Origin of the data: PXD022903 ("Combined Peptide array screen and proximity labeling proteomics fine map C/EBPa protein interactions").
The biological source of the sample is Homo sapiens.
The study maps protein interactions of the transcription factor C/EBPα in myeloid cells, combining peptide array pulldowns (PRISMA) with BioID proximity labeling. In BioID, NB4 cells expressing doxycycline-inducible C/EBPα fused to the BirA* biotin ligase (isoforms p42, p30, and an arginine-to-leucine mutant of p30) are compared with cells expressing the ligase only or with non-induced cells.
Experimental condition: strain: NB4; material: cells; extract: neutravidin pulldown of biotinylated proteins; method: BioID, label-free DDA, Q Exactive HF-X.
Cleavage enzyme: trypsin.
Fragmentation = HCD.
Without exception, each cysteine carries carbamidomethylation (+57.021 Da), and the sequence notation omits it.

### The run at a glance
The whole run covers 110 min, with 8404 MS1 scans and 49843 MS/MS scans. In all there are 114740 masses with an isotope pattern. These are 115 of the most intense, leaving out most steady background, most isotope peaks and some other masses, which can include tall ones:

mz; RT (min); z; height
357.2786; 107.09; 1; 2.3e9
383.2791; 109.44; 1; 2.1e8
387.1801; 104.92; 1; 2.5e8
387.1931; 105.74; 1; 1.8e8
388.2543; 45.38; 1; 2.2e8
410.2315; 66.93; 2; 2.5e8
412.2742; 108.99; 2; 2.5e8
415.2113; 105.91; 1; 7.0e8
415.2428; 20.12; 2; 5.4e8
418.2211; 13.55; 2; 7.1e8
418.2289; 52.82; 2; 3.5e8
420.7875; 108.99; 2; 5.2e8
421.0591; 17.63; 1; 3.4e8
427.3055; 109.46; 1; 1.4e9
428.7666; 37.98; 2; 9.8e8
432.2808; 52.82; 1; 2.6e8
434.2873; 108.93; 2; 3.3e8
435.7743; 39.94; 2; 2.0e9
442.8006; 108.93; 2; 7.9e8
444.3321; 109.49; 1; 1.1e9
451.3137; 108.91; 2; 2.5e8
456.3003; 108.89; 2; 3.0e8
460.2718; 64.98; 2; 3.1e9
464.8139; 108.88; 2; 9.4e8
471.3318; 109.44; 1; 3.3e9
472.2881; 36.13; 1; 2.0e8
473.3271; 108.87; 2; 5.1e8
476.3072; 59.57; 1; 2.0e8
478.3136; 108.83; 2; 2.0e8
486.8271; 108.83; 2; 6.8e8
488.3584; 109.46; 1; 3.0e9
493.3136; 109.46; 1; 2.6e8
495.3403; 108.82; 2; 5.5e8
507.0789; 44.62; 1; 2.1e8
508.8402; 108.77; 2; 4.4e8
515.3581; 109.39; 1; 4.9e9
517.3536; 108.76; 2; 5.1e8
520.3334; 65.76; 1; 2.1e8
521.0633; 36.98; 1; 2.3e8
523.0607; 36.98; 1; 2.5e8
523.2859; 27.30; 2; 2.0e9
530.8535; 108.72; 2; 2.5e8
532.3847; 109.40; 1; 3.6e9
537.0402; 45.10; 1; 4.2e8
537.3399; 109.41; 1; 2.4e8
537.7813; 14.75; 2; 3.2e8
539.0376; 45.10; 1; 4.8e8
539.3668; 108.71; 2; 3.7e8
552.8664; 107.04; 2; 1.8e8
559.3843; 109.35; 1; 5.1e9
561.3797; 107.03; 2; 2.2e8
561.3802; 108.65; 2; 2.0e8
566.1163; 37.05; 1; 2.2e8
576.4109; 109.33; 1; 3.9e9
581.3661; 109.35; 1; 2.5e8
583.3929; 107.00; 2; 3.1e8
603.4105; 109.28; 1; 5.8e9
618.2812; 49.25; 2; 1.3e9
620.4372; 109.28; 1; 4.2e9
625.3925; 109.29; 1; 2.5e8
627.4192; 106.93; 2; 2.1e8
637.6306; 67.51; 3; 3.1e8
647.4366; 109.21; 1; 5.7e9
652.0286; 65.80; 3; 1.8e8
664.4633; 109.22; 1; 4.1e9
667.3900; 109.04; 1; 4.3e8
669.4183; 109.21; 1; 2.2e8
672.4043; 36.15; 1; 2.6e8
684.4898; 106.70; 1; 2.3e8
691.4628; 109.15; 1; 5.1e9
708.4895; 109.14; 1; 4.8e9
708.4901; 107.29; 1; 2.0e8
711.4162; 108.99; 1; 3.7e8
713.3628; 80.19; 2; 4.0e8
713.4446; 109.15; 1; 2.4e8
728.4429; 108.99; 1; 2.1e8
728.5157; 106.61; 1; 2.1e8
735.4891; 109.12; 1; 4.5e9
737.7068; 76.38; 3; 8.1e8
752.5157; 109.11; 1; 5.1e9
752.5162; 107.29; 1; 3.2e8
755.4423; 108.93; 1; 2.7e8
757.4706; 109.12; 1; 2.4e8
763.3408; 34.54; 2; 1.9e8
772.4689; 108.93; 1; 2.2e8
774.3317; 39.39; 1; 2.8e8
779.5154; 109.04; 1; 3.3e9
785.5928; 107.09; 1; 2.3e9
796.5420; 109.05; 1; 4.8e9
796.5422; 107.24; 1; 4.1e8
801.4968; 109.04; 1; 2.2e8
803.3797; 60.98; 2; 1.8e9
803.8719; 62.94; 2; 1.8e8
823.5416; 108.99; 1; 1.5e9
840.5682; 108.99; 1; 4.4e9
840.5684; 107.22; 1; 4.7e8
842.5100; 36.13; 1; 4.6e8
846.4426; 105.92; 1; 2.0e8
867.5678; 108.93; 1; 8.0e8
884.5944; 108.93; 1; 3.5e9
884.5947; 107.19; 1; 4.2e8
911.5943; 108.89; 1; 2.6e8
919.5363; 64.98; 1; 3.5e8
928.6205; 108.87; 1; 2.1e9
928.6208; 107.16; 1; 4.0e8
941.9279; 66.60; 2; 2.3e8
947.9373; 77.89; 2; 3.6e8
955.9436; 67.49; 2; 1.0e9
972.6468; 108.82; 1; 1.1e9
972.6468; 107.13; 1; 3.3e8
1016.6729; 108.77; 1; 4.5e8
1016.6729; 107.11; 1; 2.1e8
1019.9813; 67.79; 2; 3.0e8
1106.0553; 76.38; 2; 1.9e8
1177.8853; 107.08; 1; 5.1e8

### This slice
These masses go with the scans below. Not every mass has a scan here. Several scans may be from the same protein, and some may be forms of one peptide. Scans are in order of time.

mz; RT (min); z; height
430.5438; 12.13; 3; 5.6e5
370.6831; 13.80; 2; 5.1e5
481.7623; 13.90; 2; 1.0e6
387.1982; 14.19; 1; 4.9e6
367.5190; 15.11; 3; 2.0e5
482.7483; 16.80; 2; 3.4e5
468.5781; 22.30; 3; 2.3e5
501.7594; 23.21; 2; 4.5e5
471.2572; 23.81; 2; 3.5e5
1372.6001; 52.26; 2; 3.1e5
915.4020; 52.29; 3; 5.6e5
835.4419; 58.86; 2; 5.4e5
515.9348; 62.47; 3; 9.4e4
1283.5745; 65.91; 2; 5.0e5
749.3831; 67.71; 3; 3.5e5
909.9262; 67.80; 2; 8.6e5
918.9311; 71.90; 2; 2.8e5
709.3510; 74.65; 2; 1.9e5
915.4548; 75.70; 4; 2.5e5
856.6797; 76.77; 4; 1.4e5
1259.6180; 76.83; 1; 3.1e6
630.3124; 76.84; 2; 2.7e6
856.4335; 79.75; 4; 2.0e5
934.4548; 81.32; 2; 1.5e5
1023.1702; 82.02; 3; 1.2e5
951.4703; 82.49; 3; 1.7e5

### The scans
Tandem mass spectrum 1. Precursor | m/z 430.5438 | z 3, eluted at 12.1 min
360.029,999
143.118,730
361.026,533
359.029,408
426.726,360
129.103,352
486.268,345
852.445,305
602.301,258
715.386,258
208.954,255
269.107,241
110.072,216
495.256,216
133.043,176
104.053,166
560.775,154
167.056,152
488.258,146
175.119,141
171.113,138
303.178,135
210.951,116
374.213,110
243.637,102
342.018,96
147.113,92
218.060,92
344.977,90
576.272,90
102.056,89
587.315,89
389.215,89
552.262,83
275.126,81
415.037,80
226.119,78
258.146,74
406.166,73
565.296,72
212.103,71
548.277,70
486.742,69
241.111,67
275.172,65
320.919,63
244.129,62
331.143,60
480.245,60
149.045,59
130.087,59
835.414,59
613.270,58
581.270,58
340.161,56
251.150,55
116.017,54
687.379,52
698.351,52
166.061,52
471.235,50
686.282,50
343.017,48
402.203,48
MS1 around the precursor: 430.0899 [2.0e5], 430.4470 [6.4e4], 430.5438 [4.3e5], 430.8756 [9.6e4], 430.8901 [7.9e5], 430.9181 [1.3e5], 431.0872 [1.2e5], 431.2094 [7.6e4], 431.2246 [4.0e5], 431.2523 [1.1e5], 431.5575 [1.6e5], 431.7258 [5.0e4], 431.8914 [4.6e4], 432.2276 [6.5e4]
Leading candidate: CGLDKETPNQK
Probability: 99%
From: Deubiquitinase MYSM1 (MYSM1, Q5VVJ2)
Fragment matches:
102.056,Imm-E
129.103,y1-H2O+
130.087,y1-NH3+
133.043,a1+
147.113,y1+
218.060,b2+
243.637,y4++
258.146,y2-NH3+
275.172,y2+
331.143,b3+
389.215,y3+
471.235,y8-H2O++
480.245,y8++
486.268,y4+
565.296,y10++
587.315,y5+
686.282,b6-NH3+
698.351,y6-H2O+
Apparently also in the isolation window: GLMHHLNNAQR, charge 3, m/z 430.89; its peaks: b2+ 171.113, y1+ 175.119, y2+ 303.178, y3+ 374.213, y4+ 488.258, b5+ 576.272, y5+ 602.301, y6+ 715.386, y7+ 852.445

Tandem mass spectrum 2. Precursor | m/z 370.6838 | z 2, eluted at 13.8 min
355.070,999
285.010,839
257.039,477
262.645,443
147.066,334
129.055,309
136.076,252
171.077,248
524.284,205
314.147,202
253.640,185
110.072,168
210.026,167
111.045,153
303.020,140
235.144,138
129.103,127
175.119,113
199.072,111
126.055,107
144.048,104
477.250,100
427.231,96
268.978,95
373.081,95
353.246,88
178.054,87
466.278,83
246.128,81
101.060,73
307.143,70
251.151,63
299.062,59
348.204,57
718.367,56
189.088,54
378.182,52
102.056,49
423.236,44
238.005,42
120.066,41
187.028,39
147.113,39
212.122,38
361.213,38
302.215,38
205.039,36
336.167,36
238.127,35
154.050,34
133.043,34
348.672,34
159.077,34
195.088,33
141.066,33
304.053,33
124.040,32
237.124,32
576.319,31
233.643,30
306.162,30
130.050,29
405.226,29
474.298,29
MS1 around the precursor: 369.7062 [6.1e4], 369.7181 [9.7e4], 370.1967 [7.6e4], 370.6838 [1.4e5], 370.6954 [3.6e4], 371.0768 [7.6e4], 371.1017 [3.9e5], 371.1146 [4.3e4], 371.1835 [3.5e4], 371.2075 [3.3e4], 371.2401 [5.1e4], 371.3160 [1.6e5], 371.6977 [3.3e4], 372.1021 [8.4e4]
Leading candidate: ESPLHGT
Probability: 99%
From: Avidin (AVD, P02701, Gallus gallus), a common contaminant
Fragment matches:
102.056,a1+
110.072,Imm-H
120.066,y1+
159.077,y2-H2O+
189.088,a2+
199.072,b2-H2O+
253.640,y5-H2O++
262.645,y5++
306.162,y6++
314.147,y3+
348.204,int PLH
405.226,int PLHG
427.231,y4+
524.284,y5+

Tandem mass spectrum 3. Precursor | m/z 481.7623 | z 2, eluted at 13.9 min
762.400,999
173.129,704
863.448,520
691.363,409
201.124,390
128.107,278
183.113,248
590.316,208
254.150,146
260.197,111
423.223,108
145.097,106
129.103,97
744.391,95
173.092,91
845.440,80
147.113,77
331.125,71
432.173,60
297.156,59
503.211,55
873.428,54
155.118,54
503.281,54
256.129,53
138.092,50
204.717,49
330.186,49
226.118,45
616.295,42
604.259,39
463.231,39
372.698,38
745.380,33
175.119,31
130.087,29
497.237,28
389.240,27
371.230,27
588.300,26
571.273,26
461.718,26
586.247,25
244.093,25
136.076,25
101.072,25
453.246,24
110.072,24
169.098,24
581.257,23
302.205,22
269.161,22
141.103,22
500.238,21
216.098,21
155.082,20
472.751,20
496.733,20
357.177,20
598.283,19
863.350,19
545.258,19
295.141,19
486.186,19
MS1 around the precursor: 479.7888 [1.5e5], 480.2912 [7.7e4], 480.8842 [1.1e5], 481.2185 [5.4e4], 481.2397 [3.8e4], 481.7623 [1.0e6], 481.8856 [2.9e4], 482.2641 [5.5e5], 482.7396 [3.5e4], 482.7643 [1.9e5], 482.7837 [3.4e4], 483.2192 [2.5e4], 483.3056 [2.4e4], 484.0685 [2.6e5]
Leading candidate: VTATSNEIK
Probability: 99%
From: Avidin (AVD, P02701, Gallus gallus), a common contaminant
Fragment matches:
129.103,y1-H2O+
130.087,y1-NH3+
145.097,int TA-CO
147.113,y1+
155.082,int TA-H2O
173.092,int TA
173.129,a2+
183.113,b2-H2O+
201.124,b2+
216.098,int NE-CO
244.093,int NE
254.150,b3-H2O+
260.197,y2+
331.125,int SNE
357.177,int NEI
371.230,y3-H2O+
372.698,y7-H2O++
389.240,y3+
423.223,y8-H2O++
432.173,int TSNE
503.281,y4+
590.316,y5+
691.363,y6+
744.391,y7-H2O+
745.380,y7-NH3+
762.400,y7+
845.440,y8-H2O+
863.448,y8+

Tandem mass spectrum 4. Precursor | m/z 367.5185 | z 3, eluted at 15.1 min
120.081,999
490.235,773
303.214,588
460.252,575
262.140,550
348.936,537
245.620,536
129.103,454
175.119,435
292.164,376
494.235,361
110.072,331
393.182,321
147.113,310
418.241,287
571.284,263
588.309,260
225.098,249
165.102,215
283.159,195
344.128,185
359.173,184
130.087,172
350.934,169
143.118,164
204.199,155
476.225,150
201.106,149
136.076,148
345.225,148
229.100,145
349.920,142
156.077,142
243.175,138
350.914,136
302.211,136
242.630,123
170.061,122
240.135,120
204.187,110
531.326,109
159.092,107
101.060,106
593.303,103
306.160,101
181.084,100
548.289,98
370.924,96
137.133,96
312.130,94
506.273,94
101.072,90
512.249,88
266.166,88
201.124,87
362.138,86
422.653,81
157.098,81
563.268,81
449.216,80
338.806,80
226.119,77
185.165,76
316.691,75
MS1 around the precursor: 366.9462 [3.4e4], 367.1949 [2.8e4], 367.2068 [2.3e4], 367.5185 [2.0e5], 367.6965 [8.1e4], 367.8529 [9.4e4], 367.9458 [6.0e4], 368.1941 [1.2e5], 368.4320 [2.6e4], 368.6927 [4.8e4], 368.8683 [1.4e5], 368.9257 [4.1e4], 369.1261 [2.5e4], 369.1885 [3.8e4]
Leading candidate: LSHSSVPMDK
Probability: 99%
From: Deubiquitinase MYSM1 (MYSM1, Q5VVJ2)
Fragment matches:
110.072,Imm-H
129.103,y1-H2O+
130.087,y1-NH3+
147.113,y1+
201.124,b2+
245.620,y4++
262.140,y2+
306.160,b6++
312.130,int SHS
344.128,int PMD
393.182,y3+
490.235,y4+
494.235,y9++
512.249,b5+
593.303,b6-H2O+

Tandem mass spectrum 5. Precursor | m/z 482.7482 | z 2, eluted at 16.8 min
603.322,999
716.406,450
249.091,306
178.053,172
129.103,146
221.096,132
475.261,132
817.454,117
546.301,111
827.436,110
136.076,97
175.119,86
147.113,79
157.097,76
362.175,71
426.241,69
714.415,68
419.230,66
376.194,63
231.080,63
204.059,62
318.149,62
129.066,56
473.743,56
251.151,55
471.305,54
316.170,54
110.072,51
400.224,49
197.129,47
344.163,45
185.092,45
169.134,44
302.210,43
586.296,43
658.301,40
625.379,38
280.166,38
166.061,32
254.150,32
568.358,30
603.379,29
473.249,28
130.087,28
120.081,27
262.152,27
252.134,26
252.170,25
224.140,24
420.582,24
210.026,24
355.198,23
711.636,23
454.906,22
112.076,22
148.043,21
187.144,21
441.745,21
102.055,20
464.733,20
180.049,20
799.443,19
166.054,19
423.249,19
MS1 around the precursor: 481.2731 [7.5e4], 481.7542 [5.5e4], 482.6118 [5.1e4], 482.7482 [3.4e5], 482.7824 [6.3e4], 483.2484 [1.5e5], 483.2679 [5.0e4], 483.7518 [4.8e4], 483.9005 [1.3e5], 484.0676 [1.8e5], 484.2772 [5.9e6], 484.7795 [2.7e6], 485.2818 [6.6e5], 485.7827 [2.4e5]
Leading candidate: M(ox)TIGAVNSR
Probability: 99%
From: Avidin (AVD, P02701, Gallus gallus), a common contaminant
Fragment matches:
129.066,int GA
175.119,y1+
185.092,b2-CH4SO+
221.096,a2+
231.080,b2-H2O+
249.091,b2+
262.152,y2+
344.163,b3-H2O+
355.198,b4-CH4SO+
362.175,b3+
376.194,y3+
400.224,y8-H2O++
473.743,parent-H2O++
475.261,y4+
546.301,y5+
586.296,y6-NH3+
603.322,y6+
716.406,y7+
799.443,y8-H2O+
817.454,y8+

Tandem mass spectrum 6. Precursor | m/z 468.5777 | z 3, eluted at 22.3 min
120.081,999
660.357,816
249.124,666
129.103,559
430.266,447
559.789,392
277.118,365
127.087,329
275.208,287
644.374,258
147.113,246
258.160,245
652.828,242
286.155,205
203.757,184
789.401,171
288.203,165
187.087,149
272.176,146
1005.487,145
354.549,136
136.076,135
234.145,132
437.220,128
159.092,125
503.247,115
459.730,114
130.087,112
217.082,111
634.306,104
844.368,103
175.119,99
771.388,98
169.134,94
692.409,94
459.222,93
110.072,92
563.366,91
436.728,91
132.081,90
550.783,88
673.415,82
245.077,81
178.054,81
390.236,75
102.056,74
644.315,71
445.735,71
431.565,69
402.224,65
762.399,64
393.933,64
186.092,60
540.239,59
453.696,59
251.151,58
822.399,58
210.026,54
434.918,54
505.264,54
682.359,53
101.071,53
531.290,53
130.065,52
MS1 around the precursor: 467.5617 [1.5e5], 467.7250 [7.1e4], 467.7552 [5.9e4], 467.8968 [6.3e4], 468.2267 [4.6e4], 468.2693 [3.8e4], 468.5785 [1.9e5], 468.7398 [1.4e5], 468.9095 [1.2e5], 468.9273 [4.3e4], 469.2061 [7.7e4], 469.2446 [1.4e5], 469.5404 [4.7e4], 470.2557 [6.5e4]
Leading candidate: VWLDQKEDDKK
Probability: 99%
From: Deubiquitinase MYSM1 (MYSM1, Q5VVJ2)
Fragment matches:
101.071,Imm-Q
102.056,Imm-E
129.103,y1-H2O+
130.087,y1-NH3+
147.113,y1+
159.092,Imm-W
258.160,a2+
275.208,y2+
286.155,b2+
390.236,y3+
436.728,y7-H2O++
437.220,y7-NH3++
445.735,y7++
503.247,y8++
505.264,y4+
550.783,y9-H2O++
559.789,y9++
634.306,y5+
644.315,y10-NH3++
652.828,y10++
762.399,y6+
1005.487,y8+

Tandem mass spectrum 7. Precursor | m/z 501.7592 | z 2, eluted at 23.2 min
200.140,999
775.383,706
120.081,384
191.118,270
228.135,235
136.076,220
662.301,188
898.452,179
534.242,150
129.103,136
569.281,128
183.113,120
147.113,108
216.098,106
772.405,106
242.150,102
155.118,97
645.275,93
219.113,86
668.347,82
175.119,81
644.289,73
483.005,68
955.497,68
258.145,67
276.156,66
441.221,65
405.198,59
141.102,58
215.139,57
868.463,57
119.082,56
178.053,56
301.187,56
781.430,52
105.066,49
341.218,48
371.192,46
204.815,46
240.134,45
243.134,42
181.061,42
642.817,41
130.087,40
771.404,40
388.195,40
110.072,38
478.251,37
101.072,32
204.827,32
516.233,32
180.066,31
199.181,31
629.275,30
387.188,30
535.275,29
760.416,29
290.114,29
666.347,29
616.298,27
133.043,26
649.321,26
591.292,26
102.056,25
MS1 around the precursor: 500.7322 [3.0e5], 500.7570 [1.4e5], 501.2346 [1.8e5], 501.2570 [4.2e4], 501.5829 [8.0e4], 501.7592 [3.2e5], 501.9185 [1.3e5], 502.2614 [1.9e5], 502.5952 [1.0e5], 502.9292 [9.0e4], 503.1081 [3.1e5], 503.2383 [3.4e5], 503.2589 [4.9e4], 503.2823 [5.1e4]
Leading candidate: NIIQEEEK
Probability: 99%
From: Deubiquitinase MYSM1 (MYSM1, Q5VVJ2)
Fragment matches:
101.072,Imm-Q
102.056,Imm-E
129.103,y1-H2O+
130.087,y1-NH3+
147.113,y1+
200.140,a2+
228.135,b2+
242.150,int IQ
258.145,y2-H2O+
276.156,y2+
341.218,b3+
371.192,int IQE
387.188,y3-H2O+
388.195,y6++
405.198,y3+
516.233,y4-H2O+
534.242,y4+
644.289,y5-H2O+
645.275,y5-NH3+
662.301,y5+
775.383,y6+

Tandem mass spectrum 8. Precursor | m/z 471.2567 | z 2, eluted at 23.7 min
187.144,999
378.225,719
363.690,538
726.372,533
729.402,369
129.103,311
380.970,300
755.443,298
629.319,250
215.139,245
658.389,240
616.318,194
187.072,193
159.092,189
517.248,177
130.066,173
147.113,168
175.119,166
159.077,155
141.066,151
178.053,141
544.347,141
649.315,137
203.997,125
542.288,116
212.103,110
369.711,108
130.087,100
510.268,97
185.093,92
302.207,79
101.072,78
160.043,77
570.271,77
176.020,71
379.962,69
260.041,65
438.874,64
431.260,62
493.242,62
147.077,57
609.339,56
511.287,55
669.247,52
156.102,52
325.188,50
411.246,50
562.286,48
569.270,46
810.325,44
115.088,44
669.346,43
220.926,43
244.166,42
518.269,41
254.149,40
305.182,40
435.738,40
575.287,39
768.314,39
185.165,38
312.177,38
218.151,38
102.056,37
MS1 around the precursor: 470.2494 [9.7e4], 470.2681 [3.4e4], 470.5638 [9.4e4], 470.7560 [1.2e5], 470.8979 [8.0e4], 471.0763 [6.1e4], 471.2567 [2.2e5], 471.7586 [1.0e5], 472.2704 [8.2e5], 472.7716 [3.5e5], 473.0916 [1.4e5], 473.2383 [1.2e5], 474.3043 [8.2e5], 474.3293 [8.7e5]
Leading candidate: ADPNLNAVK
Probability: 99%
From: Deubiquitinase MYSM1 (MYSM1, Q5VVJ2)
Fragment matches:
129.103,y1-H2O+
130.087,y1-NH3+
147.113,y1+
159.077,a2+
187.072,b2+
325.188,int PNL
369.711,y7-NH3++
378.225,y7++
431.260,y4+
435.738,y8++
493.242,b5-H2O+
510.268,int PNLNA
544.347,y5+
609.339,int PNLNAV
658.389,y6+
755.443,y7+

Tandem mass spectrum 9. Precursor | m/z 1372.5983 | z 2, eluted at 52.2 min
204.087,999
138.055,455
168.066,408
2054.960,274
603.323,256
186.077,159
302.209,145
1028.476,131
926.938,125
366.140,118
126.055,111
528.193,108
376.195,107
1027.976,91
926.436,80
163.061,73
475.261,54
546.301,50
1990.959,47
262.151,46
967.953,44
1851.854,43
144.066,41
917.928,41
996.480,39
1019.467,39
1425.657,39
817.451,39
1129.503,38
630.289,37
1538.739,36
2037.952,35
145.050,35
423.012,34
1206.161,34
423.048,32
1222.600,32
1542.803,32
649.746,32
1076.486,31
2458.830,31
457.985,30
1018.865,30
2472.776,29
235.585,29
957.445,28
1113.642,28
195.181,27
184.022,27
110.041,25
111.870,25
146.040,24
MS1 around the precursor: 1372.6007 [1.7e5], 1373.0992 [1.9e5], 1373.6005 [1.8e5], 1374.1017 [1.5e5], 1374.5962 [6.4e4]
Leading candidate: WTNDLGSN(HexNAc2Hex3)M(ox)TIGAVNSR
Probability: 90%
From: Avidin (AVD, P02701, Gallus gallus), a common contaminant
Fragment matches:
138.055,HexNAc fragment
144.066,HexNAc fragment
168.066,HexNAc-2H2O
186.077,HexNAc-H2O
204.087,HexNAc
262.151,y2+
366.140,HexHexNAc
376.195,y3+
475.261,y4+
528.193,Hex2HexNAc
546.301,y5+
603.323,y6+
630.289,b5+
817.451,y8+
926.436,Y0++
926.938,Y0++ isotope
1027.976,Y1++
1028.476,Y1++ isotope
1222.600,y12+
1851.854,Y0+
2054.960,Y1+

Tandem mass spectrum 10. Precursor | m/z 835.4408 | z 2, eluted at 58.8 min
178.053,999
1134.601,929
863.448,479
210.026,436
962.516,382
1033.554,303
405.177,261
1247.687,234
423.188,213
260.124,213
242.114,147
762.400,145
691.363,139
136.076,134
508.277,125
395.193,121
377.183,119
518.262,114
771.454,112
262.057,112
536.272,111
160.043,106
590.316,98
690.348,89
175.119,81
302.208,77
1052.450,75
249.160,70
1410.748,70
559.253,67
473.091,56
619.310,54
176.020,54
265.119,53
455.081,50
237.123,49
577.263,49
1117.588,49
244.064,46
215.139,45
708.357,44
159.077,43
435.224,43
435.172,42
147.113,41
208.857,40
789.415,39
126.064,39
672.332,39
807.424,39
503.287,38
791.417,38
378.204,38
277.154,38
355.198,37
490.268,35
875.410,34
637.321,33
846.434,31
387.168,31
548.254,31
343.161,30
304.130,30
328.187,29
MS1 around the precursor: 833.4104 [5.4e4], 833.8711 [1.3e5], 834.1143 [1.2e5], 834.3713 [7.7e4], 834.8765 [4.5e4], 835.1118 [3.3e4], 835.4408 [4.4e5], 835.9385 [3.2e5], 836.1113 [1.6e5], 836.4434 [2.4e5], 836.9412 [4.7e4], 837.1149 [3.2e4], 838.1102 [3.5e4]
Relative to scan 3, this peptide measures about 707.36 Da heavier. The peaks in common include scan 3's y1+, y4+, y5+, y6+, y7+ and y8+.
Leading candidate: TGTYITAVTATSNEIK
Probability: 99%
From: Avidin (AVD, P02701, Gallus gallus), a common contaminant
Fragment matches:
136.076,Imm-Y
147.113,y1+
159.077,b2+
215.139,int IT
237.123,int TY-CO
242.114,b3-H2O+
249.160,int YI-CO
260.124,b3+
265.119,int TY
277.154,int YI
378.204,int TYI
395.193,a4+
405.177,b4-H2O+
423.188,b4+
435.224,int GTYI
503.287,y4+
508.277,y10-H2O++
518.262,b5-H2O+
536.272,b5+
590.316,y5+
619.310,b6-H2O+
637.321,b6+
690.348,b7-H2O+
691.363,y6+
708.357,b7+
762.400,y7+
789.415,b8-H2O+
807.424,b8+
863.448,y8+
962.516,y9+
1033.554,y10+
1134.601,y11+
1247.687,y12+
1410.748,y13+

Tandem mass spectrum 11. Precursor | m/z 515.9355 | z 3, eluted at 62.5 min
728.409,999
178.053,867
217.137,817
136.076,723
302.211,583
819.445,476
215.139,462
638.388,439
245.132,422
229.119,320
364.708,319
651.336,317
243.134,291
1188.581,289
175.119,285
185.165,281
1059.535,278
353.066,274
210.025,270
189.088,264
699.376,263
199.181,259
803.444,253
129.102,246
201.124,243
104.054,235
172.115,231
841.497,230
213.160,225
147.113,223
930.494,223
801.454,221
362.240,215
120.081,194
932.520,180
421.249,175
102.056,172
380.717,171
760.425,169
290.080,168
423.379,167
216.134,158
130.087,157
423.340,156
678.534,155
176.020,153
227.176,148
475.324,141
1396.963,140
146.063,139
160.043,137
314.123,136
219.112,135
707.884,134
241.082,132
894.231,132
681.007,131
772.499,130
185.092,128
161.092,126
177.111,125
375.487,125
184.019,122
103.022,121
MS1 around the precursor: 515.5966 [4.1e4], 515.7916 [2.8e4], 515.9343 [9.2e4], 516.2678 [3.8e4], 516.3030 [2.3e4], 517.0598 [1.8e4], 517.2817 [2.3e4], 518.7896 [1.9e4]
Leading candidate: MLLEEEYYLSKK
Probability: 99%
From: Deubiquitinase MYSM1 (MYSM1, Q5VVJ2)
Fragment matches:
102.056,Imm-E
104.054,Imm-M
129.102,y1-H2O+
130.087,y1-NH3+
136.076,Imm-Y
147.113,y1+
217.137,a2+
245.132,b2+
362.240,y3+
475.324,y4+
638.388,y5+
651.336,y10++
707.884,y11++
801.454,y6+
930.494,y7+
1059.535,y8+
1188.581,y9+

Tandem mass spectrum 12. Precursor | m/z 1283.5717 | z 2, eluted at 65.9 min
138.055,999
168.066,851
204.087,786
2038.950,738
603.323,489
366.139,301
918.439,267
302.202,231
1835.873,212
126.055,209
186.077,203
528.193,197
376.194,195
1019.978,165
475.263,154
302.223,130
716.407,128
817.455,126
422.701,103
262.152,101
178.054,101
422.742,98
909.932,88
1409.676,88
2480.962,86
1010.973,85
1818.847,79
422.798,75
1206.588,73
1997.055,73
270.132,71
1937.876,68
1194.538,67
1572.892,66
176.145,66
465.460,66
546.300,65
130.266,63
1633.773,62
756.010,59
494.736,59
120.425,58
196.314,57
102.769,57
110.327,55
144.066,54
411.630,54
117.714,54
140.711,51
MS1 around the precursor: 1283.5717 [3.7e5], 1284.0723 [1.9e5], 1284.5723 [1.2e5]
Leading candidate: WTNDLGSN(HexNAc2Hex2)MTIGAVNSR
Probability: 90%
From: Avidin (AVD, P02701, Gallus gallus), a common contaminant
Fragment matches:
138.055,HexNAc fragment
144.066,HexNAc fragment
168.066,HexNAc-2H2O
186.077,HexNAc-H2O
204.087,HexNAc
262.152,y2+
366.139,HexHexNAc
376.194,y3+
475.263,y4+
528.193,Hex2HexNAc
546.300,y5+
603.323,y6+
716.407,y7+
817.455,y8+
918.439,Y0++
1019.978,Y1++
1206.588,y12+
1835.873,Y0+
2038.950,Y1+

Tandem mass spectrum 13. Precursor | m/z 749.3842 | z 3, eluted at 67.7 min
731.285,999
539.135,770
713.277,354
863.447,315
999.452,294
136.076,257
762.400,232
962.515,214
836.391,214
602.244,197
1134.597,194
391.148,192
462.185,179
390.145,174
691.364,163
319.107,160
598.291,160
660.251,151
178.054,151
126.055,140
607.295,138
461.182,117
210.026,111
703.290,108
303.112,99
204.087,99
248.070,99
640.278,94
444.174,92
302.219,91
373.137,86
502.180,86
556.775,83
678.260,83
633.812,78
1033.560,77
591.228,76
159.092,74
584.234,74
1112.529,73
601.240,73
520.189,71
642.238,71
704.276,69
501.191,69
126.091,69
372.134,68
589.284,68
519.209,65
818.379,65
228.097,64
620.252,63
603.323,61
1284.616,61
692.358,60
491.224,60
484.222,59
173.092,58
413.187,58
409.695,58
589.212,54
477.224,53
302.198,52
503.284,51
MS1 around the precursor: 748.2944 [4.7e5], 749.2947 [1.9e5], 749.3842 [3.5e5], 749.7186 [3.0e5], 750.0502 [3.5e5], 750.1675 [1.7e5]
Compared with scan 10, the neutral mass is about 576.26 Da heavier. Recurring here: that scan's y4+, y6+, y7+, y8+, y9+, y10+ and y11+. Shifted by that mass: that scan's b3+ to 836.391 (b8+ here), b4+ to 999.452 (b9+ here), b5+ to 1112.529 (b10+ here), b7+ to 1284.616 (b12+ here).
Leading candidate: SRGEFTGTYITAVTATSNEIK
Probability: 90%
From: Avidin (AVD, P02701, Gallus gallus), a common contaminant
Fragment matches:
136.076,Imm-Y
409.695,b8-H2O++
491.224,b9-H2O++
503.284,y4+
556.775,b10++
598.291,b11-H2O++
607.295,b11++
633.812,b12-H2O++
691.364,y6+
692.358,b13++
762.400,y7+
818.379,b8-H2O+
836.391,b8+
863.447,y8+
962.515,y9+
999.452,b9+
1033.560,y10+
1112.529,b10+
1134.597,y11+
1284.616,b12+

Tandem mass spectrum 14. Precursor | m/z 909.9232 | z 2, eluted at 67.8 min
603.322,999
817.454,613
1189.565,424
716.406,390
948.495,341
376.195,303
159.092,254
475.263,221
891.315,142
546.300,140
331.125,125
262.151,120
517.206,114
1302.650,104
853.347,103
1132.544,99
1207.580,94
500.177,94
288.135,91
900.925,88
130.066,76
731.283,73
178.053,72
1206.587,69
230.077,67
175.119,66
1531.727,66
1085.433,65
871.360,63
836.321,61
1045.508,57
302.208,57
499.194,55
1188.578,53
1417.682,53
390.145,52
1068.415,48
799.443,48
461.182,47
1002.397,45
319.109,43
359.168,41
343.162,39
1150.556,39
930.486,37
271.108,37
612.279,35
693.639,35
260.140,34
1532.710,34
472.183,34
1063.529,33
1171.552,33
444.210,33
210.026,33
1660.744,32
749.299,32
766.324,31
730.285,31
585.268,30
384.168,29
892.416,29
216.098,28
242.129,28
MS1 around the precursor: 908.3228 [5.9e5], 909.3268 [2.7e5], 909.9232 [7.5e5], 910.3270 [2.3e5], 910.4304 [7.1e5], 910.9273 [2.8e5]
Relative to scan 5, this peptide measures about 854.35 Da heavier. Recurring here: that scan's y1+, y2+, y3+, y4+, y5+, y6+, y7+ and y8+.
Leading candidate: WTNDLGSN(-nh3)MTIGAVNSR
Probability: 75%
Lower-ranked matches: none of these [25%]
From: Avidin (AVD, P02701, Gallus gallus), a common contaminant, if the peptide is right
Fragment matches:
159.092,Imm-W
175.119,y1+
216.098,int TN
230.077,int ND
260.140,a2+
262.151,y2+
288.135,b2+
331.125,int TND
343.162,int NDL
359.168,y3-NH3+
376.195,y3+
384.168,b3-H2O+
444.210,int TNDL
475.263,y4+
499.194,b4-H2O+
500.177,b4-NH3+
517.206,b4+
546.300,y5+
603.322,y6+
612.279,b5-H2O+
716.406,y7+
799.443,y8-H2O+
817.454,y8+
853.347,b8-H2O+
871.360,b8+
900.925,parent-H2O++
930.486,y9-H2O+
948.495,y9+
1002.397,b9+
1045.508,y10+
1085.433,b10-H2O+
1132.544,y11+
1171.552,y12-H2O+
1189.565,y12+
1302.650,y13+
1417.682,y14+
1531.727,y15+

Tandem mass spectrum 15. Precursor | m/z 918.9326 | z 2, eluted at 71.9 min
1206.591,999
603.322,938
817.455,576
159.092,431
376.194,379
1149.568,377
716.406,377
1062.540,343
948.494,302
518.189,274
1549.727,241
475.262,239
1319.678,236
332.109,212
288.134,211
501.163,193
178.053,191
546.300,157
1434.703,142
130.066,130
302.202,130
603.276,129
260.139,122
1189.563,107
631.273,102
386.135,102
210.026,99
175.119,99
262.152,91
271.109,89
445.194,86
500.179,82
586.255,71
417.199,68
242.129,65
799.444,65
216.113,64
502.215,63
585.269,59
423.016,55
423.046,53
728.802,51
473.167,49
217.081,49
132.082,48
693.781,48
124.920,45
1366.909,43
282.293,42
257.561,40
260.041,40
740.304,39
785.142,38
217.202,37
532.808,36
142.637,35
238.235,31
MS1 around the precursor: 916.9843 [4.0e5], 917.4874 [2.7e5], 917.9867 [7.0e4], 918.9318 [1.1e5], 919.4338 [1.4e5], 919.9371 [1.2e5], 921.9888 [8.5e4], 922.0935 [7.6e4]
Relative to scan 5, this peptide measures about 872.37 Da heavier. The peaks in common include scan 5's y1+, y2+, y3+, y4+, y5+, y6+, y7+ and y8+.
Leading candidate: WTN(deam)DLGSNMTIGAVNSR
Probability: 99%
From: Avidin (AVD, P02701, Gallus gallus), a common contaminant
Fragment matches:
159.092,Imm-W
175.119,y1+
217.081,int TN(deam)
260.139,a2+
262.152,y2+
288.134,b2+
332.109,int TN(deam)D
376.194,y3+
386.135,b3-NH3+
445.194,int TN(deam)DL
475.262,y4+
500.179,b4-H2O+
501.163,b4-NH3+
518.189,b4+
546.300,y5+
603.276,a5+
603.322,y6+
631.273,b5+
716.406,y7+
799.444,y8-H2O+
817.455,y8+
948.494,y9+
1062.540,y10+
1149.568,y11+
1189.563,y12-NH3+
1206.591,y12+
1319.678,y13+
1434.703,y14+
1549.727,y15+

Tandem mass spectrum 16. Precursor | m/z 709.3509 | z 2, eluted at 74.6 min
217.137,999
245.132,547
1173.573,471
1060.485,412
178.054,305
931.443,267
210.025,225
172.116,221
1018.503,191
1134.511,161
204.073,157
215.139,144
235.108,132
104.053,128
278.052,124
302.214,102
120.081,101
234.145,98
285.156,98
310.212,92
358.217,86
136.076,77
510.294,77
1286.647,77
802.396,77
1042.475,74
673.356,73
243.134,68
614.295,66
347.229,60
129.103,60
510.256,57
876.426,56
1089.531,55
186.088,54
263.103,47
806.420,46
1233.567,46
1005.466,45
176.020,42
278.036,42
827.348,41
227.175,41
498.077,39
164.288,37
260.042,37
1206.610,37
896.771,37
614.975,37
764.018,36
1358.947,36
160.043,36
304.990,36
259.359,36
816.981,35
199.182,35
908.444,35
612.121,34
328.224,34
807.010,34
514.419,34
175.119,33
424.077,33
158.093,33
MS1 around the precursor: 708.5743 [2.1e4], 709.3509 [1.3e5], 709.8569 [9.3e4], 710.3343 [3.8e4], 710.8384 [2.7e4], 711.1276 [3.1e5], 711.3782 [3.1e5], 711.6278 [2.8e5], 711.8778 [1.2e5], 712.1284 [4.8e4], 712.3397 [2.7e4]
Against scan 11, the neutral mass is about 128.10 Da lighter. The peaks in common include scan 11's b2+. Moved by the same mass: that scan's y3+ to 234.145 (y2+ here), y4+ to 347.229 (y3+ here), y5+ to 510.294 (y4+ here), y6+ to 673.356 (y5+ here), y7+ to 802.396 (y6+ here).
Leading candidate: MLLEEEYYLSK
Probability: 99%
From: Deubiquitinase MYSM1 (MYSM1, Q5VVJ2)
Fragment matches:
104.053,Imm-M
129.103,y1-H2O+
136.076,Imm-Y
199.182,int LL-CO
215.139,int LE-CO
217.137,a2+
227.175,int LL
234.145,y2+
243.134,int LE
245.132,b2+
347.229,y3+
358.217,b3+
510.294,y4+
673.356,y5+
802.396,y6+
931.443,y7+
1042.475,y8-H2O+
1060.485,y8+
1173.573,y9+
1286.647,y10+
Apparently also in the isolation window: NAVEEYVYEFR, charge 2, m/z 709.83; its peaks: y1+ 175.119, b2+ 186.088, b3+ 285.156, y4+ 614.295, y6+ 876.426, y7+ 1005.466, y8+ 1134.511

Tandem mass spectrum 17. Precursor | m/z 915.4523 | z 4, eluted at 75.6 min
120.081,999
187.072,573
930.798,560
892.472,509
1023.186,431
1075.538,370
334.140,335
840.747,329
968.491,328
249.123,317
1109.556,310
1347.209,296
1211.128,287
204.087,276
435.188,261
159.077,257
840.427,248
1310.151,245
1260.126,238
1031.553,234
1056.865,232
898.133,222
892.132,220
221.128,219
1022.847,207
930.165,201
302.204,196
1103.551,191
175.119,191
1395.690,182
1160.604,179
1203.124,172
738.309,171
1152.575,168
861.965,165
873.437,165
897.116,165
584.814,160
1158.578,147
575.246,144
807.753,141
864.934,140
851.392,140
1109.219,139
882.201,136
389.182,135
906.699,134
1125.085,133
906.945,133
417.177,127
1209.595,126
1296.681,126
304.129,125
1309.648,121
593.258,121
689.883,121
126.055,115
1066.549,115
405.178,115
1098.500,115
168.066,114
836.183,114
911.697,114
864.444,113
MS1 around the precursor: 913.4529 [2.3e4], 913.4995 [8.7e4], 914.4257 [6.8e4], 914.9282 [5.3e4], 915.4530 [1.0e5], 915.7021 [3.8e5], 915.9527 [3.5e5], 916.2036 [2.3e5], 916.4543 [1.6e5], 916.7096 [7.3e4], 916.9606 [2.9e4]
Leading candidate: GEFTGTYITAVTATS(ph)NEIKESPLHGTQNTINKR
Probability: 70%
Lower-ranked matches: GEFTGTYITAVTAT(ph)SNEIKESPLHGTQNTINKR [15%]; GEFTGTYITAVTATSNEIKES(ph)PLHGTQNTINKR [10%]
From: Avidin (AVD, P02701, Gallus gallus), a common contaminant
Fragment matches, assuming the first:
120.081,Imm-F
159.077,a2+
175.119,y1+
187.072,b2+
221.128,int FT-CO
249.123,int FT
334.140,b3+
417.177,b4-H2O+
435.188,b4+
575.246,b6-H2O+
584.814,y10++
593.258,b6+
689.883,y12++
738.309,b7-H2O+
851.392,b8-H2O+
861.965,y15++
873.437,y23+++
897.116,y24+++
930.798,y25+++
968.491,y26+++
1022.847,y27+++
1023.186,y27+++ isotope
1031.553,y9+
1075.538,y29+++
1109.219,y30+++
1109.556,y30+++ isotope
1125.085,y20-H3PO4++
1160.604,y21-H3PO4++
1209.595,y21++
1211.128,y22-H3PO4++
1260.126,y22++
1309.648,y23++
1310.151,y23++ isotope
1395.690,y25++

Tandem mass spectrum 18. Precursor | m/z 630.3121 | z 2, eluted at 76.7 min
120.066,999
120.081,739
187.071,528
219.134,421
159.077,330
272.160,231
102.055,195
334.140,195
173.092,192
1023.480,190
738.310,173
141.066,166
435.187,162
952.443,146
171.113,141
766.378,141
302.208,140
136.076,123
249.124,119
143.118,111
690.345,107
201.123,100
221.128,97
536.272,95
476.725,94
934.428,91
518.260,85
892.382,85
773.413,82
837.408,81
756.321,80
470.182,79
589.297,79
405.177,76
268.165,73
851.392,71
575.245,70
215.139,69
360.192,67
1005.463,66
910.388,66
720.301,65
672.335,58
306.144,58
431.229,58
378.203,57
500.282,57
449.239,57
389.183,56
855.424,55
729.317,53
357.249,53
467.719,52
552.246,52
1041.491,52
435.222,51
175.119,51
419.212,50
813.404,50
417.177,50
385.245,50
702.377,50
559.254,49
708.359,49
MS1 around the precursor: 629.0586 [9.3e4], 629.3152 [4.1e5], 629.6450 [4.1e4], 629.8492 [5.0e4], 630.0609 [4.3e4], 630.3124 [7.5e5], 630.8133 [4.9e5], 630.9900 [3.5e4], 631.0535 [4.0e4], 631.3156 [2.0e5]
Leading candidate: GEFTGTYITAVT
Probability: 99%
From: Avidin (AVD, P02701, Gallus gallus), a common contaminant
Fragment matches:
102.055,y1-H2O+
120.066,y1+
120.081,Imm-F
136.076,Imm-Y
143.118,int AV-CO
159.077,a2+
171.113,int AV
173.092,int TA
187.071,b2+
201.123,y2-H2O+
215.139,int IT
219.134,y2+
221.128,int FT-CO
249.124,int FT
272.160,y3-H2O+
306.144,a3+
334.140,b3+
360.192,int TYI-H2O
378.203,int TYI
385.245,int ITAV
417.177,b4-H2O+
435.187,b4+
435.222,int GTYI
449.239,int YITA
575.245,b6-H2O+
738.310,b7-H2O+
756.321,b7+
851.392,b8-H2O+
952.443,b9-H2O+
1023.480,b10-H2O+
1041.491,b10+

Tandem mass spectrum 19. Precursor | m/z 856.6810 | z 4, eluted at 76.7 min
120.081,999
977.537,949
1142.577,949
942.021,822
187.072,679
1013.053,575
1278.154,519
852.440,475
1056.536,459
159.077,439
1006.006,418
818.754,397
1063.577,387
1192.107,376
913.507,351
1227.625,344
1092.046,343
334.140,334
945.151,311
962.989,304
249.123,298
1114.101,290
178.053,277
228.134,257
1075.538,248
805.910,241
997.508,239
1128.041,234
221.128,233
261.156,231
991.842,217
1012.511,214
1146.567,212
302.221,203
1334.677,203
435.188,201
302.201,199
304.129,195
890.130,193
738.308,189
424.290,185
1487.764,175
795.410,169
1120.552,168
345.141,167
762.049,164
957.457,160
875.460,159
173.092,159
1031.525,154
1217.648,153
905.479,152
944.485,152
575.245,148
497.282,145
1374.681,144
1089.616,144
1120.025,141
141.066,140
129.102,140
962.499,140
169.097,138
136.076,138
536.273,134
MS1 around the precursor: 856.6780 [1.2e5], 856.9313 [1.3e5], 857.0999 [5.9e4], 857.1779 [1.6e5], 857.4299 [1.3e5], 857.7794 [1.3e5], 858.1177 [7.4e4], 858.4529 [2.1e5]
Against scan 18, this peptide measures about 2164.09 Da heavier. Recurring here: scan 18's b2+, b3+ and b4+.
Leading candidate: GEFTGTYITAVTATSN(deam)EIKESPLHGTQNTINK
Probability: 75%
Lower-ranked matches: none of these [25%]
From: Avidin (AVD, P02701, Gallus gallus), a common contaminant, if the peptide is right
Fragment matches:
120.081,Imm-F
129.102,y1-H2O+
136.076,Imm-Y
159.077,a2+
173.092,int TA
187.072,b2+
221.128,int FT-CO
228.134,int IN
249.123,int FT
261.156,y2+
334.140,b3+
435.188,b4+
575.245,b6-H2O+
738.308,b7-H2O+
762.049,y21+++
818.754,y23+++
852.440,y24+++
875.460,y8+
890.130,y25+++
944.485,y26+++
962.499,y17++
997.508,y18-NH3++
1006.006,y18++
1012.511,y9+
1056.536,y19++
1092.046,y20++
1142.577,y21++
1192.107,y22++
1227.625,y23++
1278.154,y24++
1334.677,y25++

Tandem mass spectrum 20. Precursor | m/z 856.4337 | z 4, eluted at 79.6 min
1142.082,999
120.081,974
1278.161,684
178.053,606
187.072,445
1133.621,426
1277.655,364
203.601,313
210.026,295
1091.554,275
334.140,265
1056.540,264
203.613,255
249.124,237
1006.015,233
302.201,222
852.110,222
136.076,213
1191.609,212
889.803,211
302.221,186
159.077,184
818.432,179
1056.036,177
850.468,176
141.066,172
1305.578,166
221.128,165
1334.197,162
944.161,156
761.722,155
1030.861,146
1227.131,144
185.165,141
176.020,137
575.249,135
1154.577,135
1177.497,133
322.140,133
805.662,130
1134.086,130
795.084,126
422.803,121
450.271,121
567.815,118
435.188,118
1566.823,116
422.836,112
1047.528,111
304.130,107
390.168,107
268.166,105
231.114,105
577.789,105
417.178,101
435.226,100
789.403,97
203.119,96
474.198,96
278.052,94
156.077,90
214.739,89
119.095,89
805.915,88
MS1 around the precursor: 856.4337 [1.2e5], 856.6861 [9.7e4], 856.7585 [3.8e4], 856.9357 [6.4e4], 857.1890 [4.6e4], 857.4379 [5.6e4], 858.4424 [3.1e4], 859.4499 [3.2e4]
Compared with scan 18, this peptide measures about 2163.10 Da heavier. The peaks in common include scan 18's b2+, b3+ and b4+.
Leading candidate: GEFTGTYITAVTATSNEIKESPLHGTQNTINK
Probability: 90%
From: Avidin (AVD, P02701, Gallus gallus), a common contaminant
Fragment matches:
120.081,Imm-F
136.076,Imm-Y
159.077,a2+
187.072,b2+
221.128,int FT-CO
231.114,int FT-H2O
249.124,int FT
304.130,int GTY-H2O
322.140,int GTY
334.140,b3+
417.178,b4-H2O+
435.188,b4+
435.226,int GTYI
474.198,b5-H2O+
575.249,b6-H2O+
761.722,y21+++
818.432,y7+
852.110,y24+++
889.803,y25+++
944.161,y26+++
1047.528,y19-NH3++
1056.036,y19++
1056.540,y19++ isotope
1091.554,y20++
1142.082,y21++
1191.609,y22++
1227.131,y23++
1277.655,y24++
1278.161,y24++ isotope
1334.197,y25++
1566.823,y14+

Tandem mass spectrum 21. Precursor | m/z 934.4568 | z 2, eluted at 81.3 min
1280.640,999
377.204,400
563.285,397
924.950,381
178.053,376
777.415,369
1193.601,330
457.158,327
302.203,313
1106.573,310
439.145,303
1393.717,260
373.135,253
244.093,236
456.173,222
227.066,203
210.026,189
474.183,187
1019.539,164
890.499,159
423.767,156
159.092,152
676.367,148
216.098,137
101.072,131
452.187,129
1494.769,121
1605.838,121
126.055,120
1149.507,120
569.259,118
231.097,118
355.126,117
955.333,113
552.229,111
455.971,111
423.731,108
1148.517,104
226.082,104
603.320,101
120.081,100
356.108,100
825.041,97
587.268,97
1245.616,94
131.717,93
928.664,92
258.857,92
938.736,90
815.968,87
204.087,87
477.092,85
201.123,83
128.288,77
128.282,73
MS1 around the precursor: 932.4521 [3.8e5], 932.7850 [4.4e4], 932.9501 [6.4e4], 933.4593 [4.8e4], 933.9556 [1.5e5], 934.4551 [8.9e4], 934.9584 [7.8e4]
Leading candidate: QDETLSSSEITLWTEK with an M+1 precursor
Probability: 99%
From: Deubiquitinase MYSM1 (MYSM1, Q5VVJ2)
Fragment matches:
101.072,a1+
159.092,Imm-W
201.123,int LS
216.098,a2+
226.082,b2-H2O+
227.066,b2-NH3+
231.097,int ET
244.093,b2+
355.126,b3-H2O+
356.108,b3-NH3+
373.135,b3+
377.204,y3+
456.173,b4-H2O+
457.158,b4-NH3+
474.183,b4+
563.285,y4+
569.259,b5-H2O+
587.268,b5+
676.367,y5+
777.415,y6+
890.499,y7+
924.950,parent-H2O++
1019.539,y8+
1106.573,y9+
1193.601,y10+
1280.640,y11+
1393.717,y12+
1494.769,y13+

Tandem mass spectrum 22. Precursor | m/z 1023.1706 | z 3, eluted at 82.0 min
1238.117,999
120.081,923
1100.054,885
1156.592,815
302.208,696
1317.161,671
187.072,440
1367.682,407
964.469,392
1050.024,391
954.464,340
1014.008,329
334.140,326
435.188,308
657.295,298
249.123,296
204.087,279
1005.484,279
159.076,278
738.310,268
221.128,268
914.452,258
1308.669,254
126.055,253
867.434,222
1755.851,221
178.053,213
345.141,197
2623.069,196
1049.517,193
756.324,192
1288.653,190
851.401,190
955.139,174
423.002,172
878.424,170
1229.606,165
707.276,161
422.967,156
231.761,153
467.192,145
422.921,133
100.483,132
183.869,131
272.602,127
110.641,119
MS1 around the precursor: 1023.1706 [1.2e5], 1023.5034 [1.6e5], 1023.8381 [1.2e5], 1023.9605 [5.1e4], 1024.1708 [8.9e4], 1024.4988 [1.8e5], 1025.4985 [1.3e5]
Against scan 20, the neutral mass is about 355.22 Da lighter. The peaks in common include scan 20's b2+, b3+ and b4+. Shifted by that mass, divided by the ion's charge: that scan's y19++ to 878.424 (y16++ here), y21++ to 964.469 (y18++ here), y22++ to 1014.008 (y19++ here), y23++ to 1049.517 (y20++ here), y24++ to 1100.054 (y21++ here).
Leading candidate: GEFTGTYITAVTATSNEIKESPLHGTQNT
Probability: 99%
From: Avidin (AVD, P02701, Gallus gallus), a common contaminant
Fragment matches:
120.081,Imm-F
159.076,a2+
187.072,b2+
221.128,int FT-CO
249.123,int FT
334.140,b3+
345.141,y3-NH3+
435.188,b4+
657.295,y6+
738.310,b7-H2O+
756.324,b7+
851.401,b8-H2O+
867.434,y8+
878.424,y16++
954.464,y9+
964.469,y18++
1005.484,y19-NH3++
1014.008,y19++
1049.517,y20++
1050.024,y20++ isotope
1100.054,y21++
1156.592,y22++
1229.606,y23-NH3++
1238.117,y23++
1288.653,y24++
1317.161,y25++
1367.682,y26++
1755.851,y16+

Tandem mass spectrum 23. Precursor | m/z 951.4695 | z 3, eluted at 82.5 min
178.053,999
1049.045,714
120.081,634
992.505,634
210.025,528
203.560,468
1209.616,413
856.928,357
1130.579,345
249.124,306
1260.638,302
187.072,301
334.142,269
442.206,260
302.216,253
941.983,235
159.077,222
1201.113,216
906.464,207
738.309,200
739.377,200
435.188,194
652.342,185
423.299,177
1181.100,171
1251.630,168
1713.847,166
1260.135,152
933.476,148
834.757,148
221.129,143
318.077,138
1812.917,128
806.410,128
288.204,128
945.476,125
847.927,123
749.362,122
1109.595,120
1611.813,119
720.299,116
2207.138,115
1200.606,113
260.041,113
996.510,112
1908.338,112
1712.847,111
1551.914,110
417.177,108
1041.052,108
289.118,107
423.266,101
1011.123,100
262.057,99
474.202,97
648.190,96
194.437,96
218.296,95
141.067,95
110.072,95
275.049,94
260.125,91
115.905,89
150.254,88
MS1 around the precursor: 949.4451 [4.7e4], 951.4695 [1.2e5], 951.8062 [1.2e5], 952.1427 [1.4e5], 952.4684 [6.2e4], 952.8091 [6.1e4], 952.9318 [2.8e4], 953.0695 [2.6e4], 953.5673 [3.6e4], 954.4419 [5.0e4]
Against scan 22, this peptide measures about 215.10 Da lighter. Recurring here: scan 22's b2+, b3+ and b4+. Moved by the same mass, divided by the ion's charge: scan 22's y8+ to 652.342 (y6+ here), y9+ to 739.377 (y7+ here), y18++ to 856.928 (y16++ here), y19++ to 906.464 (y17++ here), y20++ to 941.983 (y18++ here).
Leading candidate: GEFTGTYITAVTATSNEIKESPLHGTQ
Probability: 99%
From: Avidin (AVD, P02701, Gallus gallus), a common contaminant
Fragment matches:
110.072,Imm-H
120.081,Imm-F
159.077,a2+
187.072,b2+
221.129,int FT-CO
249.124,int FT
260.125,int TGT
334.142,b3+
417.177,b4-H2O+
435.188,b4+
442.206,y4+
474.202,b5-H2O+
652.342,y6+
738.309,b7-H2O+
739.377,y7+
806.410,y15++
847.927,y16-H2O++
856.928,y16++
906.464,y17++
933.476,y18-NH3++
941.983,y18++
945.476,parent-H2O+++
992.505,y19++
996.510,y9+
1049.045,y20++
1109.595,y10+
1130.579,y21++
1181.100,y22++
1200.606,y23-H2O++
1201.113,y23-NH3++
1209.616,y23++
1251.630,y24-NH3++
1260.135,y24++
1260.638,y24++ isotope
1611.813,y15+
1712.847,y16+
1713.847,y16+ isotope

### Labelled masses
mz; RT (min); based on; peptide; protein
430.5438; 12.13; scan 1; CGLDKETPNQK; MYSM1
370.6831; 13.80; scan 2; ESPLHGT; AVD of Gallus gallus, a contaminant
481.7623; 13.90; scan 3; VTATSNEIK; AVD of Gallus gallus, a contaminant
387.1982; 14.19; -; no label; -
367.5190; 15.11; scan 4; LSHSSVPMDK; MYSM1
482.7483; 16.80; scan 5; M(ox)TIGAVNSR; AVD of Gallus gallus, a contaminant
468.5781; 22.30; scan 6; VWLDQKEDDKK; MYSM1
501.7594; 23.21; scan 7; NIIQEEEK; MYSM1
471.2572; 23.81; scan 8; ADPNLNAVK; MYSM1
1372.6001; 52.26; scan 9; WTNDLGSN(HexNAc2Hex3)M(ox)TIGAVNSR; AVD of Gallus gallus, a contaminant
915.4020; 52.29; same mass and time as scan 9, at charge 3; WTNDLGSN(HexNAc2Hex3)M(ox)TIGAVNSR; AVD of Gallus gallus, a contaminant
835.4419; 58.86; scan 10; TGTYITAVTATSNEIK; AVD of Gallus gallus, a contaminant
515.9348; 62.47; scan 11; MLLEEEYYLSKK; MYSM1
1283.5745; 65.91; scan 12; WTNDLGSN(HexNAc2Hex2)MTIGAVNSR; AVD of Gallus gallus, a contaminant
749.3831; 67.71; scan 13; SRGEFTGTYITAVTATSNEIK; AVD of Gallus gallus, a contaminant
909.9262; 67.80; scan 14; WTNDLGSN(-nh3)MTIGAVNSR (uncertain); AVD of Gallus gallus, a contaminant, if the peptide is right
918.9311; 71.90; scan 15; WTN(deam)DLGSNMTIGAVNSR; AVD of Gallus gallus, a contaminant
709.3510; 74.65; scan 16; MLLEEEYYLSK; MYSM1
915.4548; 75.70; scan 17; GEFTGTYITAVTATS(ph)NEIKESPLHGTQNTINKR (site uncertain); AVD of Gallus gallus, a contaminant
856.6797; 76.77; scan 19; GEFTGTYITAVTATSN(deam)EIKESPLHGTQNTINK (uncertain); AVD of Gallus gallus, a contaminant, if the peptide is right
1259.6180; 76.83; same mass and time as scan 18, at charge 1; GEFTGTYITAVT; AVD of Gallus gallus, a contaminant
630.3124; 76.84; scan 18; GEFTGTYITAVT; AVD of Gallus gallus, a contaminant
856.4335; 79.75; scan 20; GEFTGTYITAVTATSNEIKESPLHGTQNTINK; AVD of Gallus gallus, a contaminant
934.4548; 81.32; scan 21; QDETLSSSEITLWTEK with an M+1 precursor; MYSM1
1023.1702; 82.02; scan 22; GEFTGTYITAVTATSNEIKESPLHGTQNT; AVD of Gallus gallus, a contaminant
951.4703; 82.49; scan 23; GEFTGTYITAVTATSNEIKESPLHGTQ; AVD of Gallus gallus, a contaminant

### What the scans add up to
- Scans 1, 4, 6, 7, 8, 11, 16 and 21: 8 peptides of Deubiquitinase MYSM1 (MYSM1, Q5VVJ2). These scans cover residues 68-79, 85-95, 169-179, 205-213, 285-300, 384-391 and 754-763 of its 828 residues.
- Scans 2, 3, 5, 9, 10, 12, 13, 15, 17, 18, 20, 22 and 23: 11 peptides of Avidin (AVD, P02701, Gallus gallus), a common contaminant. These scans cover residues 34-83 of its 152 residues. Scans 14 and 19 may belong here too.